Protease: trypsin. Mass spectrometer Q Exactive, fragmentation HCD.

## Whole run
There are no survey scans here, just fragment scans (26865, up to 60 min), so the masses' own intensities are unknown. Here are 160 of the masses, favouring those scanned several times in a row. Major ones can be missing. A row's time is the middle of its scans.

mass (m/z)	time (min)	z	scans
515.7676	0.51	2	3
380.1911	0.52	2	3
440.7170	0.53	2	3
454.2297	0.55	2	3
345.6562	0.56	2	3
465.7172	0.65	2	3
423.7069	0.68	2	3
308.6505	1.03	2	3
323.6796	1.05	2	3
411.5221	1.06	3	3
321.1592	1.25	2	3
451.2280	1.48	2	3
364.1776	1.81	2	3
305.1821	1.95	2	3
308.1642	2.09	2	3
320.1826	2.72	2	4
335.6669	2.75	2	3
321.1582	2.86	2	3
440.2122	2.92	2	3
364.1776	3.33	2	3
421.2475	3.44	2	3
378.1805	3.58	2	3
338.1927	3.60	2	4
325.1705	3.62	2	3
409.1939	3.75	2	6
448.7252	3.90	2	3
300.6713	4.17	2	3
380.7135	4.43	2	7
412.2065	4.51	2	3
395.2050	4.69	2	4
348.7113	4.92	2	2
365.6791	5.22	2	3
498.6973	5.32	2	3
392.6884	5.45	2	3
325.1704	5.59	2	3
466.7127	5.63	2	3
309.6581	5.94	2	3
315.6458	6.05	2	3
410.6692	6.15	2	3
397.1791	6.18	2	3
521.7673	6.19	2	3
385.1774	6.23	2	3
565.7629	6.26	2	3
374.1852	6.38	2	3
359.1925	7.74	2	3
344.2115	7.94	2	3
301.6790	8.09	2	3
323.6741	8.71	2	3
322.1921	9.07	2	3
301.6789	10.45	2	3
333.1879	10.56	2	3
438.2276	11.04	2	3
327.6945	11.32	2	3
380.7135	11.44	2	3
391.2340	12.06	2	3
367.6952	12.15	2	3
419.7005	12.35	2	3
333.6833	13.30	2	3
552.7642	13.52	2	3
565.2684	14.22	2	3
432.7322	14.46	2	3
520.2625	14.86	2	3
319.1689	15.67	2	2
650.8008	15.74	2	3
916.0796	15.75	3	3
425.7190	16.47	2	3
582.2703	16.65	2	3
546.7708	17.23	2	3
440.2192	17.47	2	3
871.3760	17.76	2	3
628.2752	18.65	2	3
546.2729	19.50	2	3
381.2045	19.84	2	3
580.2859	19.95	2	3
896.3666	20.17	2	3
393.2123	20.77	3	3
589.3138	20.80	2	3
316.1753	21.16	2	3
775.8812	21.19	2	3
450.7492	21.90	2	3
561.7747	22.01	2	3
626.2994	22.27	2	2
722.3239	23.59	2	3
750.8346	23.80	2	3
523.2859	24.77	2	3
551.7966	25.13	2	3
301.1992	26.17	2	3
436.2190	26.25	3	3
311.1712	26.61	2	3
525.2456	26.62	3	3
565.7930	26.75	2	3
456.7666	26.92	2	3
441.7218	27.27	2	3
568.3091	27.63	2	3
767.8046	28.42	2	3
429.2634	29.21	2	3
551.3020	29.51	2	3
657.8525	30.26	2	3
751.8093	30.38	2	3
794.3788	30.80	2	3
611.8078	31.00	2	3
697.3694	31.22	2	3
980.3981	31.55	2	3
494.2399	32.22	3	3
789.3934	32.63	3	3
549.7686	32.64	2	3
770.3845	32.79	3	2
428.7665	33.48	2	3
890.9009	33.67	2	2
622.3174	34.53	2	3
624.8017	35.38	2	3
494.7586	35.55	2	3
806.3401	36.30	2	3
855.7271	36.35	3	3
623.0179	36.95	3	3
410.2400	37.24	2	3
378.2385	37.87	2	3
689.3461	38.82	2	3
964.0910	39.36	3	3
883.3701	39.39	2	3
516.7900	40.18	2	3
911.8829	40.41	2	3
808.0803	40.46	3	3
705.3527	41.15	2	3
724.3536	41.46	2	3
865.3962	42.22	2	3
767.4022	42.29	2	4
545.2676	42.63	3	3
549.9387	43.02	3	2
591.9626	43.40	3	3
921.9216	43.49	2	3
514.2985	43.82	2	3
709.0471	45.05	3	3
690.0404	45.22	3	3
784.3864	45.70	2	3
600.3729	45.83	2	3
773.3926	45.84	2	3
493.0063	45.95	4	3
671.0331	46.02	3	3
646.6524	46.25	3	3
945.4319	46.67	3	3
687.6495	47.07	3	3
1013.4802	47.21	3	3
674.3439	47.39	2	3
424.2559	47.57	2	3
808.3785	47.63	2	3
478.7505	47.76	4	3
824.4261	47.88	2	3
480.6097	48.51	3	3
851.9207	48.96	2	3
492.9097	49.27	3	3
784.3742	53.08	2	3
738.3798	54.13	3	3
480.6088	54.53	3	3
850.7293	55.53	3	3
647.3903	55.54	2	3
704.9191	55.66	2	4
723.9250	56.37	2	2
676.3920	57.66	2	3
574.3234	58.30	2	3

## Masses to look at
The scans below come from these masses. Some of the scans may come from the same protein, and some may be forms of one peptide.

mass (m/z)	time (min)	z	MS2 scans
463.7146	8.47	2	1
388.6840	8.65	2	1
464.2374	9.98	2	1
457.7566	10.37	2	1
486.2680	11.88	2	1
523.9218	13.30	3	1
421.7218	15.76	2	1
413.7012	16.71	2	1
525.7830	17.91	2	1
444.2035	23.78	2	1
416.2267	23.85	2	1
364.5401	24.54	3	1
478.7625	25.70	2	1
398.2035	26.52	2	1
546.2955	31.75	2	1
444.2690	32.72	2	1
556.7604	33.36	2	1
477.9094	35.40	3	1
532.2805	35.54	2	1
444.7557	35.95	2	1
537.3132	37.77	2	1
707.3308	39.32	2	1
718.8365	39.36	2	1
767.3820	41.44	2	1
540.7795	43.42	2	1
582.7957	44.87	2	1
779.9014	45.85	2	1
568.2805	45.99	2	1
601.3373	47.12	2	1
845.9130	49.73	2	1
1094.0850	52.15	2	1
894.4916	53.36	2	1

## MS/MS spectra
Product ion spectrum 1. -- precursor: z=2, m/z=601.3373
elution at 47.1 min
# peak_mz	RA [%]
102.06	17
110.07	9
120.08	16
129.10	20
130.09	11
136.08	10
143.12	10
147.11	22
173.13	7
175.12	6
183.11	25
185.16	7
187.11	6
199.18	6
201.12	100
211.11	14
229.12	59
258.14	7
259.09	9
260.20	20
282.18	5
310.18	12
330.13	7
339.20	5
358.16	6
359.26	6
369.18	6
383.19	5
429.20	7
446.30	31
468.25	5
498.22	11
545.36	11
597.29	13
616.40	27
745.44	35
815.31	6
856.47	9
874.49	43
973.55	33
Proposed sequence: EVVEEAVSVIK
Est. probability: 99%
Labelled peaks: a1 102.06, y1-18 129.10, y1-17 130.09, y1 147.11, int VS 187.11, a2 201.12, b2-18 211.11, b2 229.12, int AVS 258.14, int EE 259.09, y2 260.20, b3-18 310.18, int EEA 330.13, int VEE 358.16, y3 359.26, int VEEA 429.20, y4 446.30, y5 545.36, y6 616.40, y7 745.44, y8-18 856.47, y8 874.49, y9 973.55

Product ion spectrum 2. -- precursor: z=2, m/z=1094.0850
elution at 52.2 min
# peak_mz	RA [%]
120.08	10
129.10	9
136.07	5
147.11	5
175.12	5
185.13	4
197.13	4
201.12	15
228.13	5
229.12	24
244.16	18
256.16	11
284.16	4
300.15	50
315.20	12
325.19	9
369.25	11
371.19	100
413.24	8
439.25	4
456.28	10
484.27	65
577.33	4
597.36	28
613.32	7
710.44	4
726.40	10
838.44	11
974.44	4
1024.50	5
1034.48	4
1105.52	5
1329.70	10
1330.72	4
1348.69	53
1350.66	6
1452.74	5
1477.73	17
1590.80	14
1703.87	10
Proposed sequence: DIAAIIIEPVQGEGGFYVAPK
Est. probability: 99%
Labelled peaks: immonium F 120.08, y1-18 129.10, immonium Y 136.07, y1 147.11, int IA 185.13, int PV 197.13, a2 201.12, int VQ 228.13, b2 229.12, y2 244.16, int IAA 256.16, b3 300.15, y3 315.20, int PVQ 325.19, int IAAI 369.25, b4 371.19, int IEPV 439.25, a5 456.28, b5 484.27, y5 577.33, b6 597.36, b7 710.44, y8 838.44, y10 1024.50, y13 1348.69, y14 1477.73, y15 1590.80, y16 1703.87

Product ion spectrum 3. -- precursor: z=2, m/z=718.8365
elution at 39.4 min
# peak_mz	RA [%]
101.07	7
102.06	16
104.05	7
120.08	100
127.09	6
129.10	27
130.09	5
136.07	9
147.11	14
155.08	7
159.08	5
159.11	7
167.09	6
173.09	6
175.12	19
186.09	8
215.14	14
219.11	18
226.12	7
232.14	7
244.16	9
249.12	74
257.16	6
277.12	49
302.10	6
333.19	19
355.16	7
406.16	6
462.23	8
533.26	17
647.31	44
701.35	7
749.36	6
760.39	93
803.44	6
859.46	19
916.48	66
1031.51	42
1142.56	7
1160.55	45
Proposed sequence: FEEDGVLNAETGR
Est. probability: 99%
Labelled peaks: immonium E 102.06, immonium F 120.08, int TG 159.08, y1 175.12, int NA 186.09, y2 232.14, a2 249.12, b2 277.12, int EDG 302.10, y3 333.19, b3 406.16, y4 462.23, y5 533.26, y6 647.31, y7 760.39, y8 859.46, y9 916.48, y10 1031.51, y11 1160.55

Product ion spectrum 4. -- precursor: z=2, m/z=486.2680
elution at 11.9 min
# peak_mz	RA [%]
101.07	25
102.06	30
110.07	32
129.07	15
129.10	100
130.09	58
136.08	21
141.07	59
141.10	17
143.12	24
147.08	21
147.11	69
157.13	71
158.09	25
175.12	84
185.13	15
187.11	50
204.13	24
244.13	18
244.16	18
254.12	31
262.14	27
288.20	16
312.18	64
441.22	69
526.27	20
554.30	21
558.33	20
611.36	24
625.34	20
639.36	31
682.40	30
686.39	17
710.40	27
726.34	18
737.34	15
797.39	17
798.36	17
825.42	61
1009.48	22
Proposed sequence: (cam)-NRPTLADK
Est. probability: 30%
Labelled peaks: y1-18 129.10, y1-17 130.09, y1 147.11, y2-18 244.13, y2 262.14, b4 526.27, a5 611.36, b5 639.36, a6 682.40, b6 710.40, b7 825.42

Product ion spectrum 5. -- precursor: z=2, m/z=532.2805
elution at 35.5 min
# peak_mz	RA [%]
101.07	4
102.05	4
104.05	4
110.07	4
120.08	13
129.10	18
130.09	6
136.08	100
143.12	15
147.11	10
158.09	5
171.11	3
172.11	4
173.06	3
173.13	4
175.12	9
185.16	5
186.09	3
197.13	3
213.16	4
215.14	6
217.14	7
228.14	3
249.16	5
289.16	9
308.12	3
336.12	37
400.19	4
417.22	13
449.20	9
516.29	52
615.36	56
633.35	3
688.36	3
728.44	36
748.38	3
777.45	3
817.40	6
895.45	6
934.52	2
Proposed sequence: DGYLVVQGGR
Est. probability: 99%
Labelled peaks: immonium Q 101.07, immonium Y 136.08, y1-17 158.09, b2 173.06, y1 175.12, int LV-28 185.16, int QG 186.09, int LV 213.16, int VQ 228.14, y3 289.16, a3 308.12, b3 336.12, y4-17 400.19, y4 417.22, b4 449.20, y5 516.29, y6 615.36, y7 728.44

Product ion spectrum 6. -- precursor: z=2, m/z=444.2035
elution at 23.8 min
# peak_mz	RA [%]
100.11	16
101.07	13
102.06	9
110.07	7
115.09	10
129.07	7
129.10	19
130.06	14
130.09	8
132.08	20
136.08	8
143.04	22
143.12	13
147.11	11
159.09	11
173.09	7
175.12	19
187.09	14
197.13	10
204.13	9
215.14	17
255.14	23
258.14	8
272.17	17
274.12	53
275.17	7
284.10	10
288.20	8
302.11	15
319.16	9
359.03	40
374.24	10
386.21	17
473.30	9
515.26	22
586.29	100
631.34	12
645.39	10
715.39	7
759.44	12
Proposed sequence: DWAENPR
Est. probability: 99%
Labelled peaks: immonium E 102.06, immonium W 159.09, y1 175.12, y2-17 255.14, y2 272.17, a2 274.12, b2-18 284.10, b2 302.11, y3 386.21, y4 515.26, y5 586.29

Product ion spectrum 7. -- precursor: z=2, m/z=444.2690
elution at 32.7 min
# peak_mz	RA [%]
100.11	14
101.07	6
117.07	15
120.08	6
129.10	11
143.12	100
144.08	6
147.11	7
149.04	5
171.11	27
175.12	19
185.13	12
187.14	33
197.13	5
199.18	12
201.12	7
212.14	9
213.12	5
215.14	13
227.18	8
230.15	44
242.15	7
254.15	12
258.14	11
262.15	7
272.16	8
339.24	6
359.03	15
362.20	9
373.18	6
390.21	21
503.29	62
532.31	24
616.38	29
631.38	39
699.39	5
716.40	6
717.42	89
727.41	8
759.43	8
Proposed sequence: AVTLLQSR
Est. probability: 99%
Labelled peaks: immonium Q 101.07, a2 143.12, b2 171.11, y1 175.12, int TL-28 187.14, int TL-18 197.13, int LL-28 199.18, int VT 201.12, int TL 215.14, int LL 227.18, int LQ 242.15, b3-18 254.15, y2 262.15, b3 272.16, y3-17 373.18, y3 390.21, y4 503.29, y5 616.38, y6 717.42

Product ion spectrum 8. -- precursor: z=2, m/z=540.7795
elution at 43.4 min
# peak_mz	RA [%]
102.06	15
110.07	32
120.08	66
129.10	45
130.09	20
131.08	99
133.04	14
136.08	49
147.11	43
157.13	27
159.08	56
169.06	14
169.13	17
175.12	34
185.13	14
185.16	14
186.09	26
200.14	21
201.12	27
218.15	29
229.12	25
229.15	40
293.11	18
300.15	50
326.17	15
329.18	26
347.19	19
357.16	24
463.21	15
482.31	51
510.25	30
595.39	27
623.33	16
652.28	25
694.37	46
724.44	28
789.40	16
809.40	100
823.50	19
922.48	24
Proposed sequence: SAIDALYEAK
Est. probability: 99%
Labelled peaks: immonium E 102.06, y1-18 129.10, y1-17 130.09, a2 131.08, immonium Y 136.08, y1 147.11, int AI-28 157.13, b2 159.08, int AI 185.13, y2-18 200.14, y2-17 201.12, y2 218.15, int ID 229.12, int YE 293.11, int AID 300.15, y3-18 329.18, y3 347.19, y4 510.25, y5 623.33, y6 694.37, y7 809.40, y8 922.48

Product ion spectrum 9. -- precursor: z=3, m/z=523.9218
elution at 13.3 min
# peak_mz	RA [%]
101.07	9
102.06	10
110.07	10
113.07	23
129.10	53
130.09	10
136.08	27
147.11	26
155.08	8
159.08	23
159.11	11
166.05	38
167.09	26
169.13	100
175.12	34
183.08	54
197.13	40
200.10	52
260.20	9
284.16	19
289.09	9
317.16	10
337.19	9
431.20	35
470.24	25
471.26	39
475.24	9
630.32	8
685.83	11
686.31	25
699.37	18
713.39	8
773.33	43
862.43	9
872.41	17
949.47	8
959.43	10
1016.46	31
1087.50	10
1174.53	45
Proposed sequence: AQPVSAGSVSSEH(cam)EK
Est. probability: 80%
Lower-ranked matches: AQPVSAGSVSSEHE(cam)K (prob. 10%)
Too few site-determining ions to place the modification firmly.
Labelled peaks (top candidate): immonium Q 101.07, immonium E 102.06, immonium H 110.07, y1-18 129.10, y1-17 130.09, y1 147.11, b2-17 183.08, b2 200.10, int PVS 284.16, y3 470.24, y13^2+ 685.83, y5 686.31, y6 773.33, y7 872.41, y8 959.43, y9 1016.46, y10 1087.50, y11 1174.53

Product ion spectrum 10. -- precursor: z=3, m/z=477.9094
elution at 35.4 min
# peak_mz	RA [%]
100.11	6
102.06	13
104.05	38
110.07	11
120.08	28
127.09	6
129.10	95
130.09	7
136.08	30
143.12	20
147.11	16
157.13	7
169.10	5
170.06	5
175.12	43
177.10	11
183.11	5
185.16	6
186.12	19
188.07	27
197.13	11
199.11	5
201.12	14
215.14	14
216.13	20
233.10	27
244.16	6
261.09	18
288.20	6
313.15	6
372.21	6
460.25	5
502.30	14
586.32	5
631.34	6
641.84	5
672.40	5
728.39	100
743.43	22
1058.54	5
Proposed sequence: MEIDSKPEVLDR
Est. probability: 99%
Labelled peaks: immonium E 102.06, immonium M 104.05, y1 175.12, a2 233.10, b2 261.09, y4 502.30, y10^2+ 586.32, y5 631.34, y11-18^2+ 641.84, y6 728.39, y9 1058.54

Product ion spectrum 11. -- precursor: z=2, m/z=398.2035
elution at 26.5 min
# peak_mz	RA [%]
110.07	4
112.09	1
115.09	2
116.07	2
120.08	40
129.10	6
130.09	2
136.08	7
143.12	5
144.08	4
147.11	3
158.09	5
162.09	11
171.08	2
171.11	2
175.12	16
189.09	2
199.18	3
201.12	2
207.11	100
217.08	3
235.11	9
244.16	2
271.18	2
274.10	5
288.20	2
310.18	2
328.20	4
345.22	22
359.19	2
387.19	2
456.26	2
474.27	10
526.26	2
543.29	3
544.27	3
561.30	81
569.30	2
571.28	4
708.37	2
Proposed sequence: SFSEGLR
Est. probability: 99%
Labelled peaks: immonium R-17 112.09, immonium F 120.08, int GL-28 143.12, y1-17 158.09, int GL 171.11, y1 175.12, int SE-28 189.09, a2 207.11, int SE 217.08, b2 235.11, y2-17 271.18, int SEG 274.10, y2 288.20, y3-17 328.20, y3 345.22, int SEGL 387.19, y4-18 456.26, y4 474.27, y5-18 543.29, y5-17 544.27, y5 561.30, y6 708.37

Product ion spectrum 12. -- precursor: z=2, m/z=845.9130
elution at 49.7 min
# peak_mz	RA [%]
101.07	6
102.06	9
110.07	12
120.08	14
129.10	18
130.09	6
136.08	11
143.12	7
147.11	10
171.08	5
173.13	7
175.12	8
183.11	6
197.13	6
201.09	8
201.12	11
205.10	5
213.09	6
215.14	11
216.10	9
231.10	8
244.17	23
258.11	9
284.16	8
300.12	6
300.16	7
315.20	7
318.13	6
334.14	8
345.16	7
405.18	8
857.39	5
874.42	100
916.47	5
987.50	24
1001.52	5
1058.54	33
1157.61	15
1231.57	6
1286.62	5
Proposed sequence: FGEAEVALPGGC(cam)AIGSR
Est. probability: 99%
Labelled peaks: immonium E 102.06, immonium F 120.08, y1 175.12, int EA 201.09, b2 205.10, int GEA 258.11, int AEV 300.16, b3 334.14, int C(cam)AI 345.16, b4 405.18, y9-17 857.39, y9 874.42, y10 987.50, y11 1058.54, y12 1157.61

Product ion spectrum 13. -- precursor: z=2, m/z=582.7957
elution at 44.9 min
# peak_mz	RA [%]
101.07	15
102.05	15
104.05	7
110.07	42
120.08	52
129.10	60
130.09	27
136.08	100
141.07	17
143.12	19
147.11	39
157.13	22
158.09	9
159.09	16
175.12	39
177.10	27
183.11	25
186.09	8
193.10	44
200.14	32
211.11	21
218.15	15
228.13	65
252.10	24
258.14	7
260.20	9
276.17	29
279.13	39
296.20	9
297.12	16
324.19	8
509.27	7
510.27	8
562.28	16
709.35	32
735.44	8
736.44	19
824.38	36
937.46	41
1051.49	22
Proposed sequence: INLDFDQTAK
Est. probability: 99%
Labelled peaks: immonium Q 101.07, immonium F 120.08, y1-18 129.10, y1-17 130.09, y1 147.11, a2 200.14, b2-17 211.11, y2 218.15, b2 228.13, b3-17 324.19, y5 562.28, y6 709.35, y7 824.38, y8 937.46, y9 1051.49

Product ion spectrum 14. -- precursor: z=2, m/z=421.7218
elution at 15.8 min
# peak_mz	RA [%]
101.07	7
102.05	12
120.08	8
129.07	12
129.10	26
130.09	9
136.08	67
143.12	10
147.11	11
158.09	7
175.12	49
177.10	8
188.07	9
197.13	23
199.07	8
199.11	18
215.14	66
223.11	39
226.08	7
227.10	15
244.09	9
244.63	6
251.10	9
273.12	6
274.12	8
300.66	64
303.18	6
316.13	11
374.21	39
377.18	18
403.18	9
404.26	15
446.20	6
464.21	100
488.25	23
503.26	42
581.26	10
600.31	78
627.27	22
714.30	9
Proposed sequence: ELPEAQR
Est. probability: 95%
Labelled peaks: immonium Q 101.07, a1 102.05, y1-17 158.09, y1 175.12, int PE-28 199.11, a2 215.14, int PE 227.10, y5^2+ 300.66, y2 303.18, y3 374.21, y4 503.26, y5 600.31

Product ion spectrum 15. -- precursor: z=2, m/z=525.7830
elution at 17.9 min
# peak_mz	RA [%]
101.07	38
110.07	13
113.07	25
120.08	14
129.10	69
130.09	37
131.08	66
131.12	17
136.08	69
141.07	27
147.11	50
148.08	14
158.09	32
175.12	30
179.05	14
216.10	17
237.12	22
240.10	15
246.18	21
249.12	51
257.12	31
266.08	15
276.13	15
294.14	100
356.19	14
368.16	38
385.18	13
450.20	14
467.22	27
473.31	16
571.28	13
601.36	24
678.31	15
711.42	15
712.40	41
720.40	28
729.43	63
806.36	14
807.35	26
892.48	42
Proposed sequence: (cam)-TYQQQVVK
Est. probability: 85%
Labelled peaks: immonium Q 101.07, y1-18 129.10, y1-17 130.09, a1 131.08, immonium Y 136.08, y1 147.11, y2 246.18, int QQ 257.12, a2 294.14, int QQV 356.19, int QQQ 385.18, b3 450.20, y4 473.31, y5 601.36, y6-17 712.40, y6 729.43, y7 892.48

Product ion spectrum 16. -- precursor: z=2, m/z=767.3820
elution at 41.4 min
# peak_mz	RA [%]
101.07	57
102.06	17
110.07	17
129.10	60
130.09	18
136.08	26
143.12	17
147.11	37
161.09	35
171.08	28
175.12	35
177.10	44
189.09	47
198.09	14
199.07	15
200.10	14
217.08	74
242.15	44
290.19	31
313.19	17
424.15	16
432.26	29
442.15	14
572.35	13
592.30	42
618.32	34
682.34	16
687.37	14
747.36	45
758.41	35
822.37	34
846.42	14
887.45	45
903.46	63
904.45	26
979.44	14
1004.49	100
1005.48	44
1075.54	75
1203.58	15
Proposed sequence: SELQATGVEADISGR selected as M+1
Est. probability: 99%
Labelled peaks: immonium Q 101.07, immonium E 102.06, y1 175.12, a2 189.09, b2-18 199.07, int QA 200.10, b2 217.08, int LQ 242.15, int LQA 313.19, y4 432.26, y6 618.32, y7 747.36, y8 846.42, y9 903.46, y10 1004.49, y11 1075.54, y12 1203.58

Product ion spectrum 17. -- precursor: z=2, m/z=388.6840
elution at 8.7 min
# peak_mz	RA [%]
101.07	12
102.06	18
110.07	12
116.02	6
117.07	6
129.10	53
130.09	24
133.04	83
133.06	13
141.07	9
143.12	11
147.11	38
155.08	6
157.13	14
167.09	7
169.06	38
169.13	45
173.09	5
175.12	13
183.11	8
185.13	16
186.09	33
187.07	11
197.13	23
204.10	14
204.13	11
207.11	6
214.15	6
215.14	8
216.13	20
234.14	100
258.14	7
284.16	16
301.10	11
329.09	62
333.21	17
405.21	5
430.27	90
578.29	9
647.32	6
Proposed sequence: EGC(cam)PVSK
Est. probability: 99%
Labelled peaks: a1 102.06, y1-18 129.10, y1-17 130.09, immonium C(cam) 133.04, y1 147.11, b2-18 169.06, int PV-28 169.13, b2 187.07, int PV 197.13, y2-18 216.13, y2 234.14, int PVS 284.16, b3-18 329.09, y3 333.21, y4 430.27, y6 647.32

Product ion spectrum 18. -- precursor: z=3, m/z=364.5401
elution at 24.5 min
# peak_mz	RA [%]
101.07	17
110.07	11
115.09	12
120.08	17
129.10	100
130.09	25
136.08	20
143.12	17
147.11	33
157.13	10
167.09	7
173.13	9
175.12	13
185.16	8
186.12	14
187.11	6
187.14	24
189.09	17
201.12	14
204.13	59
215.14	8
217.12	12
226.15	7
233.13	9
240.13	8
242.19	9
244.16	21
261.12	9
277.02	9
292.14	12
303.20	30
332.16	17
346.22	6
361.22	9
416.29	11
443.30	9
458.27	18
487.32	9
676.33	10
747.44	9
Proposed sequence: SEKPYALVGK
Est. probability: 99%
Labelled peaks: y1-18 129.10, y1-17 130.09, immonium Y 136.08, y1 147.11, y2-18 186.12, y2-17 187.11, a2 189.09, y2 204.13, y5^2+ 244.16, y3 303.20, int PYA 332.16, y4 416.29, y5 487.32, b6 676.33, y7 747.44

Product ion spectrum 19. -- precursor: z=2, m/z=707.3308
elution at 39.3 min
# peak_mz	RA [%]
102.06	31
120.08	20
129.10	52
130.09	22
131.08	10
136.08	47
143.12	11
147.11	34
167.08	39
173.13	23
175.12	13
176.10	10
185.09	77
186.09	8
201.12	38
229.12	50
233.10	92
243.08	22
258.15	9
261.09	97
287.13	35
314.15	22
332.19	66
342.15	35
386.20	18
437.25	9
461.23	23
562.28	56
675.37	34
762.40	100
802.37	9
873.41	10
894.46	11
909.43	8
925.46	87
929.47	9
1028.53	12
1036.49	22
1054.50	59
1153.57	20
Proposed sequence: EMVEYSLTEGQK
Est. probability: 99%
Labelled peaks: a1 102.06, y1-18 129.10, y1-17 130.09, immonium Y 136.08, y1 147.11, int SL-28 173.13, int GQ 186.09, int SL 201.12, int VE 229.12, a2 233.10, b2-18 243.08, y2-17 258.15, b2 261.09, y3 332.19, b3-18 342.15, y4 461.23, y5 562.28, y6 675.37, y7 762.40, y8 925.46, y9-18 1036.49, y9 1054.50, y10 1153.57

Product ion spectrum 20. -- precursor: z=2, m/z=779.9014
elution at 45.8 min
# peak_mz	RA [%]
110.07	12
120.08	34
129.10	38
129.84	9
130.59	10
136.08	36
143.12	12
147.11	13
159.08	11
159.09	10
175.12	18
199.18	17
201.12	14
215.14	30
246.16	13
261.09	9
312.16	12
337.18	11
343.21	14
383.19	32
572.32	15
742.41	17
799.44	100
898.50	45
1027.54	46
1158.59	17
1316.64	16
Proposed sequence: ELSAMEVGGITQPAR
Est. probability: 99%
Labelled peaks: int SA 159.08, y1 175.12, int LS 201.12, a2 215.14, y2 246.16, int ME 261.09, b3-18 312.16, y3 343.21, b4-18 383.19, y5 572.32, y7 742.41, y8 799.44, y9 898.50, y10 1027.54, y11 1158.59, y13 1316.64

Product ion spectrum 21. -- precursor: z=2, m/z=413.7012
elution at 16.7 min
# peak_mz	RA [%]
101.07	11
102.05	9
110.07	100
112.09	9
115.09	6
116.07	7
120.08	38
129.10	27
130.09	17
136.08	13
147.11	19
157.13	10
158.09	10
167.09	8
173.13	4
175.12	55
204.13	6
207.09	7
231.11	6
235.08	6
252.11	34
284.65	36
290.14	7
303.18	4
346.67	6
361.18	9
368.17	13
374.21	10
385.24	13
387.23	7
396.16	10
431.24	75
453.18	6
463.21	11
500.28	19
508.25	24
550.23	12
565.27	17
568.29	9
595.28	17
Proposed sequence: (pyro)-QFHGAQR
Est. probability: 99%
Labelled peaks: immonium Q 101.07, immonium H 110.07, immonium R-17 112.09, immonium F 120.08, y1-17 158.09, y1 175.12, a2 231.11, y5^2+ 284.65, y2 303.18, a3 368.17, y3 374.21, b3 396.16, y4 431.24, b4 453.18, y5 568.29

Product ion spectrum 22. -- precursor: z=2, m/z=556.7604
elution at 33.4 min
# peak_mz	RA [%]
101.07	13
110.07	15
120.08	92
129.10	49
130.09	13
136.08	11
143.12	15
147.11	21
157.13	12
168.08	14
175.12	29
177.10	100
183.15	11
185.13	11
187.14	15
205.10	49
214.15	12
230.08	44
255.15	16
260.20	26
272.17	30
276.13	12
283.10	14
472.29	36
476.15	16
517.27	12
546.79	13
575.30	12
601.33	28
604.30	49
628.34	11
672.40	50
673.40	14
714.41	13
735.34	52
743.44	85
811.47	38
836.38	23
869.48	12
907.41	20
Proposed sequence: GFATC(cam)AEDIK selected as M+1
Est. probability: 99%
Labelled peaks: immonium F 120.08, y1-18 129.10, y1-17 130.09, y1 147.11, a2 177.10, b2 205.10, y2 260.20, b3 276.13, int C(cam)AED 476.15, y5 575.30, y6 735.34, y7 836.38, y8 907.41

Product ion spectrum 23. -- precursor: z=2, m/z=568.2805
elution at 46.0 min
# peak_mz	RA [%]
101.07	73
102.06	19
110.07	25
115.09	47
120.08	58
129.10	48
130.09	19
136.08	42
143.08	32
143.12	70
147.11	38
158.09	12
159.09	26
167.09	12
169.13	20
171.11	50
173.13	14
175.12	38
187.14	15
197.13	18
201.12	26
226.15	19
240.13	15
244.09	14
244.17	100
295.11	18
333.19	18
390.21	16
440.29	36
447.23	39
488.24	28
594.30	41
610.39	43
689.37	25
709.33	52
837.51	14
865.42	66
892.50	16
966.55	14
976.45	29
Proposed sequence: AAQGVDFGGWK
Est. probability: 99%
Labelled peaks: immonium Q 101.07, a2 115.09, immonium F 120.08, y1-18 129.10, y1-17 130.09, b2 143.08, y1 147.11, immonium W 159.09, y2 333.19, y3 390.21, y4 447.23, y9-18^2+ 488.24, y5 594.30, y6 709.33, y8 865.42, y9-17 976.45

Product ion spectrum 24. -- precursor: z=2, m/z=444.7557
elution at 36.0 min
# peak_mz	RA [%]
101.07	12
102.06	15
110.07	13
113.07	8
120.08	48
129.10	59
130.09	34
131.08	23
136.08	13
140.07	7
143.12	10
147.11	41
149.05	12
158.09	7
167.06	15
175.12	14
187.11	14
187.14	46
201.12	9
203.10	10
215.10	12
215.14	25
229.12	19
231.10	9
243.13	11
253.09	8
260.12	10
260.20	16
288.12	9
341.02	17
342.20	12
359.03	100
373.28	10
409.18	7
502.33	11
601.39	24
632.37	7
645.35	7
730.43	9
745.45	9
Proposed sequence: (cam)-TEVELLK
Est. probability: 80%
Lower-ranked matches: TE(cam)VELLK (prob. 5%)
Too few site-determining ions to place the modification firmly.
Labelled peaks (top candidate): immonium E 102.06, y1-18 129.10, y1-17 130.09, a1 131.08, y1 147.11, a2 260.12, y2 260.20, b2 288.12, int VEL 342.20, y3 373.28, y4 502.33, y5 601.39, y6 730.43

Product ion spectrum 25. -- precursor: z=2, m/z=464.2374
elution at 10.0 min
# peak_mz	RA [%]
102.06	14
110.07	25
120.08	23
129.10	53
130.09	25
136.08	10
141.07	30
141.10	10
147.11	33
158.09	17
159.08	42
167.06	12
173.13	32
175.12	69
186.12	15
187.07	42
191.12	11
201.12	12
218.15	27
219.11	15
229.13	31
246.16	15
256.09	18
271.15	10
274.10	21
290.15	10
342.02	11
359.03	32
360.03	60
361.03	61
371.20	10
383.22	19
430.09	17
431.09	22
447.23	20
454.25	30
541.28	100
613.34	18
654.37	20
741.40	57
Proposed sequence: GESLSAHAR
Est. probability: 99%
Labelled peaks: immonium E 102.06, immonium H 110.07, y1-17 158.09, a2 159.08, int SL-28 173.13, y1 175.12, b2 187.07, int SL 201.12, y2-17 229.13, y2 246.16, b3-18 256.09, y5^2+ 271.15, b3 274.10, y7^2+ 371.20, y3 383.22, y4 454.25, y5 541.28, y6 654.37, y7 741.40

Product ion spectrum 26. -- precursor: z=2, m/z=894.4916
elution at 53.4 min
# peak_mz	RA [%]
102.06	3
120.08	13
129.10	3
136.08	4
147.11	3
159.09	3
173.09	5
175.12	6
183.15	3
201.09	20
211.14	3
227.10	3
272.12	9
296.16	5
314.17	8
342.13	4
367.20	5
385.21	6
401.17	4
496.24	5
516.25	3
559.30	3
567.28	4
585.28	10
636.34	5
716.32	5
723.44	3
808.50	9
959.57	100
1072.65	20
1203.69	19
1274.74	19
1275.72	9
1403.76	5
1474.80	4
Proposed sequence: EALAEAMIPLIGQLYR
Est. probability: 99%
Labelled peaks: a1 102.06, immonium Y 136.08, a2 173.09, y1 175.12, int IP-28 183.15, b2 201.09, int IP 211.14, int AEA 272.12, b3-18 296.16, b3 314.17, b4-18 367.20, b4 385.21, b5-18 496.24, b6-18 567.28, b6 585.28, y5 636.34, b7 716.32, y8 959.57, y9 1072.65, y10 1203.69, y12 1403.76, y13 1474.80

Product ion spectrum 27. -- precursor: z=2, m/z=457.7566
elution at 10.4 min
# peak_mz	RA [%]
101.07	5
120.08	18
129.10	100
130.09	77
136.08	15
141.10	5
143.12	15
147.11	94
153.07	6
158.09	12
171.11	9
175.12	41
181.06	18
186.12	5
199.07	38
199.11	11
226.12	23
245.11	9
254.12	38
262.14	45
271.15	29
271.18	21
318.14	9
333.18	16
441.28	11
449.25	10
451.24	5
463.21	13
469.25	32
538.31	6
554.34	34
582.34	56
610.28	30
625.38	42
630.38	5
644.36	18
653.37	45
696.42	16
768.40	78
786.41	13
Proposed sequence: NRPTLADK
Est. probability: 99%
Labelled peaks: y1-18 129.10, y1-17 130.09, y1 147.11, int PT-28 171.11, int PT 199.11, y2-17 245.11, b2-17 254.12, y2 262.14, b2 271.15, y3 333.18, p-17^2+ 449.25, b4-18 451.24, b4 469.25, a5 554.34, b5 582.34, a6 625.38, y6 644.36, b6 653.37, b7 768.40

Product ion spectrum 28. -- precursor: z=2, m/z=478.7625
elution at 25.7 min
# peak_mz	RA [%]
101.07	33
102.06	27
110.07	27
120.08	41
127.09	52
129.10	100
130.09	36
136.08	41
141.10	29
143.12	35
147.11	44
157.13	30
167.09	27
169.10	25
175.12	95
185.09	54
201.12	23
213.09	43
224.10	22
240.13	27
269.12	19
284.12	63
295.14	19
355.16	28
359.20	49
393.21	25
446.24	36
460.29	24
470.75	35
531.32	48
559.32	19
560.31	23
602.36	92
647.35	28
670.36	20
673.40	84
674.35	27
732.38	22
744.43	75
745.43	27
Proposed sequence: DPAAAAATIR
Est. probability: 99%
Labelled peaks: y1 175.12, a2 185.09, b2 213.09, int PAA 240.13, b3 284.12, b4 355.16, y4 460.29, y5 531.32, y6 602.36, y7 673.40, y8 744.43

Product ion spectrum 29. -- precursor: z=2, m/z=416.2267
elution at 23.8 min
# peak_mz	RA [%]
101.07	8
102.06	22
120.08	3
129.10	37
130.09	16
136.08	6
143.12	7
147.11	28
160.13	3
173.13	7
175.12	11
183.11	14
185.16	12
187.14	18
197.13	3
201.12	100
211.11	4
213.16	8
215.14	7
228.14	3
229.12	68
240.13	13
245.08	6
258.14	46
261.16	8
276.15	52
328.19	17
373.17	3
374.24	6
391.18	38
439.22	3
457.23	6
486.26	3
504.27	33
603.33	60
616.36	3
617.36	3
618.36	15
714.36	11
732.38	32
Proposed sequence: VEVLDEK
Est. probability: 99%
Labelled peaks: immonium E 102.06, y1-18 129.10, y1-17 130.09, y1 147.11, int VL-28 185.16, a2 201.12, b2-18 211.11, int VL 213.16, b2 229.12, int DE 245.08, y2-18 258.14, y2 276.15, b3 328.19, y3-18 373.17, y3 391.18, int EVLD 457.23, y4-18 486.26, y4 504.27, y5 603.33, y6-18 714.36, y6 732.38

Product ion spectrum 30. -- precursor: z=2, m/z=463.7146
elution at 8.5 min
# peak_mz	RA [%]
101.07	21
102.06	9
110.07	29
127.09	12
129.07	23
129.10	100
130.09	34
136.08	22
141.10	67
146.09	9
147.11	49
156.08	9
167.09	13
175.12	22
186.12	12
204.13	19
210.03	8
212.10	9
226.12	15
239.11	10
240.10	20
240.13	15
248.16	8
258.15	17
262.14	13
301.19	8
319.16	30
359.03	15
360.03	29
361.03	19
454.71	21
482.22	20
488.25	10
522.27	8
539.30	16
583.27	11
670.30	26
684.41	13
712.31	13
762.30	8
Proposed sequence: QQSTYGDK
Est. probability: 99%
Labelled peaks: a1 101.07, y1-18 129.10, y1-17 130.09, immonium Y 136.08, y1 147.11, b2-18 239.11, b2-17 240.10, y2 262.14, y3 319.16, p-18^2+ 454.71, y4 482.22, y5 583.27, y6 670.30, b7-18 762.30

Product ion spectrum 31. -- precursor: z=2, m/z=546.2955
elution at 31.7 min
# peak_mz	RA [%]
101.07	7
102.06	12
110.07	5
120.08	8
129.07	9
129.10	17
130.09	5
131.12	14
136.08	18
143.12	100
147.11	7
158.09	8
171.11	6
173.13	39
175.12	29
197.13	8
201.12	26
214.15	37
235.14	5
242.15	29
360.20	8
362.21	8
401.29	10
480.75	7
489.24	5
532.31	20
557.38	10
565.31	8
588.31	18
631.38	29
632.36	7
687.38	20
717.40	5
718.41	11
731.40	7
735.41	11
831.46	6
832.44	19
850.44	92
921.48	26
Proposed sequence: (cam)-IAYVVENAR
Est. probability: 85%
Labelled peaks: immonium E 102.06, immonium Y 136.08, a1 143.12, y1-17 158.09, b1 171.11, y1 175.12, a2 214.15, b2 242.15, y3 360.20, int YVV 362.21, y4 489.24, y5 588.31, y6 687.38, y7 850.44, y8 921.48

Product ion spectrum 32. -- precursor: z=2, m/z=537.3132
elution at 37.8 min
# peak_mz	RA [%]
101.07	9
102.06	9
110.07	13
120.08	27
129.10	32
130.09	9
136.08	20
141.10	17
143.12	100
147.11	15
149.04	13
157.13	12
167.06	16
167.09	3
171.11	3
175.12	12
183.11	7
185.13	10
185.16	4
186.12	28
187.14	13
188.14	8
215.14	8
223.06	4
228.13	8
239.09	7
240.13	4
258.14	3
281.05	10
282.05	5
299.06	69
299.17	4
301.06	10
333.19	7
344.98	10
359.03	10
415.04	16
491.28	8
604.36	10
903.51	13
Proposed sequence: (cam)-LGEIISGTVK
Est. probability: 70%
Labelled peaks: immonium E 102.06, y1-18 129.10, y1-17 130.09, a1 143.12, y1 147.11, b1 171.11, b2 228.13, int ISG-18 240.13, int ISG 258.14, y5 491.28, y6 604.36, y9 903.51

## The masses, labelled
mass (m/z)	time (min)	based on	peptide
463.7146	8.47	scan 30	QQSTYGDK
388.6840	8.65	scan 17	EGC(cam)PVSK
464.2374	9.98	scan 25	GESLSAHAR
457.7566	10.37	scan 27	NRPTLADK
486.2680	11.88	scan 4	(cam)-NRPTLADK (only a guess)
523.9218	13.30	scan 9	AQPVSAGSVSSEH(cam)EK (site uncertain)
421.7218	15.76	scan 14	ELPEAQR
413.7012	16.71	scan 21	(pyro)-QFHGAQR
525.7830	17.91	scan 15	(cam)-TYQQQVVK
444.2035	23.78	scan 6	DWAENPR
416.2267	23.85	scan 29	VEVLDEK
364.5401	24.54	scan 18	SEKPYALVGK
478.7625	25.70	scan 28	DPAAAAATIR
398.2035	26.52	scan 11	SFSEGLR
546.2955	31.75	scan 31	(cam)-IAYVVENAR
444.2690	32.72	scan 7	AVTLLQSR
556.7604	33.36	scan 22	GFATC(cam)AEDIK selected as M+1
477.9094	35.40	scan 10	MEIDSKPEVLDR
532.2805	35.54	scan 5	DGYLVVQGGR
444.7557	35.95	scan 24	(cam)-TEVELLK (site uncertain)
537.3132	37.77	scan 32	(cam)-LGEIISGTVK (uncertain)
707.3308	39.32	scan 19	EMVEYSLTEGQK
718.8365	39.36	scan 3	FEEDGVLNAETGR
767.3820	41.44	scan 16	SELQATGVEADISGR selected as M+1
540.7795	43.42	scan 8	SAIDALYEAK
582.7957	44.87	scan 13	INLDFDQTAK
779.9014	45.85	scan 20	ELSAMEVGGITQPAR
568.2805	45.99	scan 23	AAQGVDFGGWK
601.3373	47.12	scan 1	EVVEEAVSVIK
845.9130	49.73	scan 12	FGEAEVALPGGC(cam)AIGSR
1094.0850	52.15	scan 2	DIAAIIIEPVQGEGGFYVAPK
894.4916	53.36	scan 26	EALAEAMIPLIGQLYR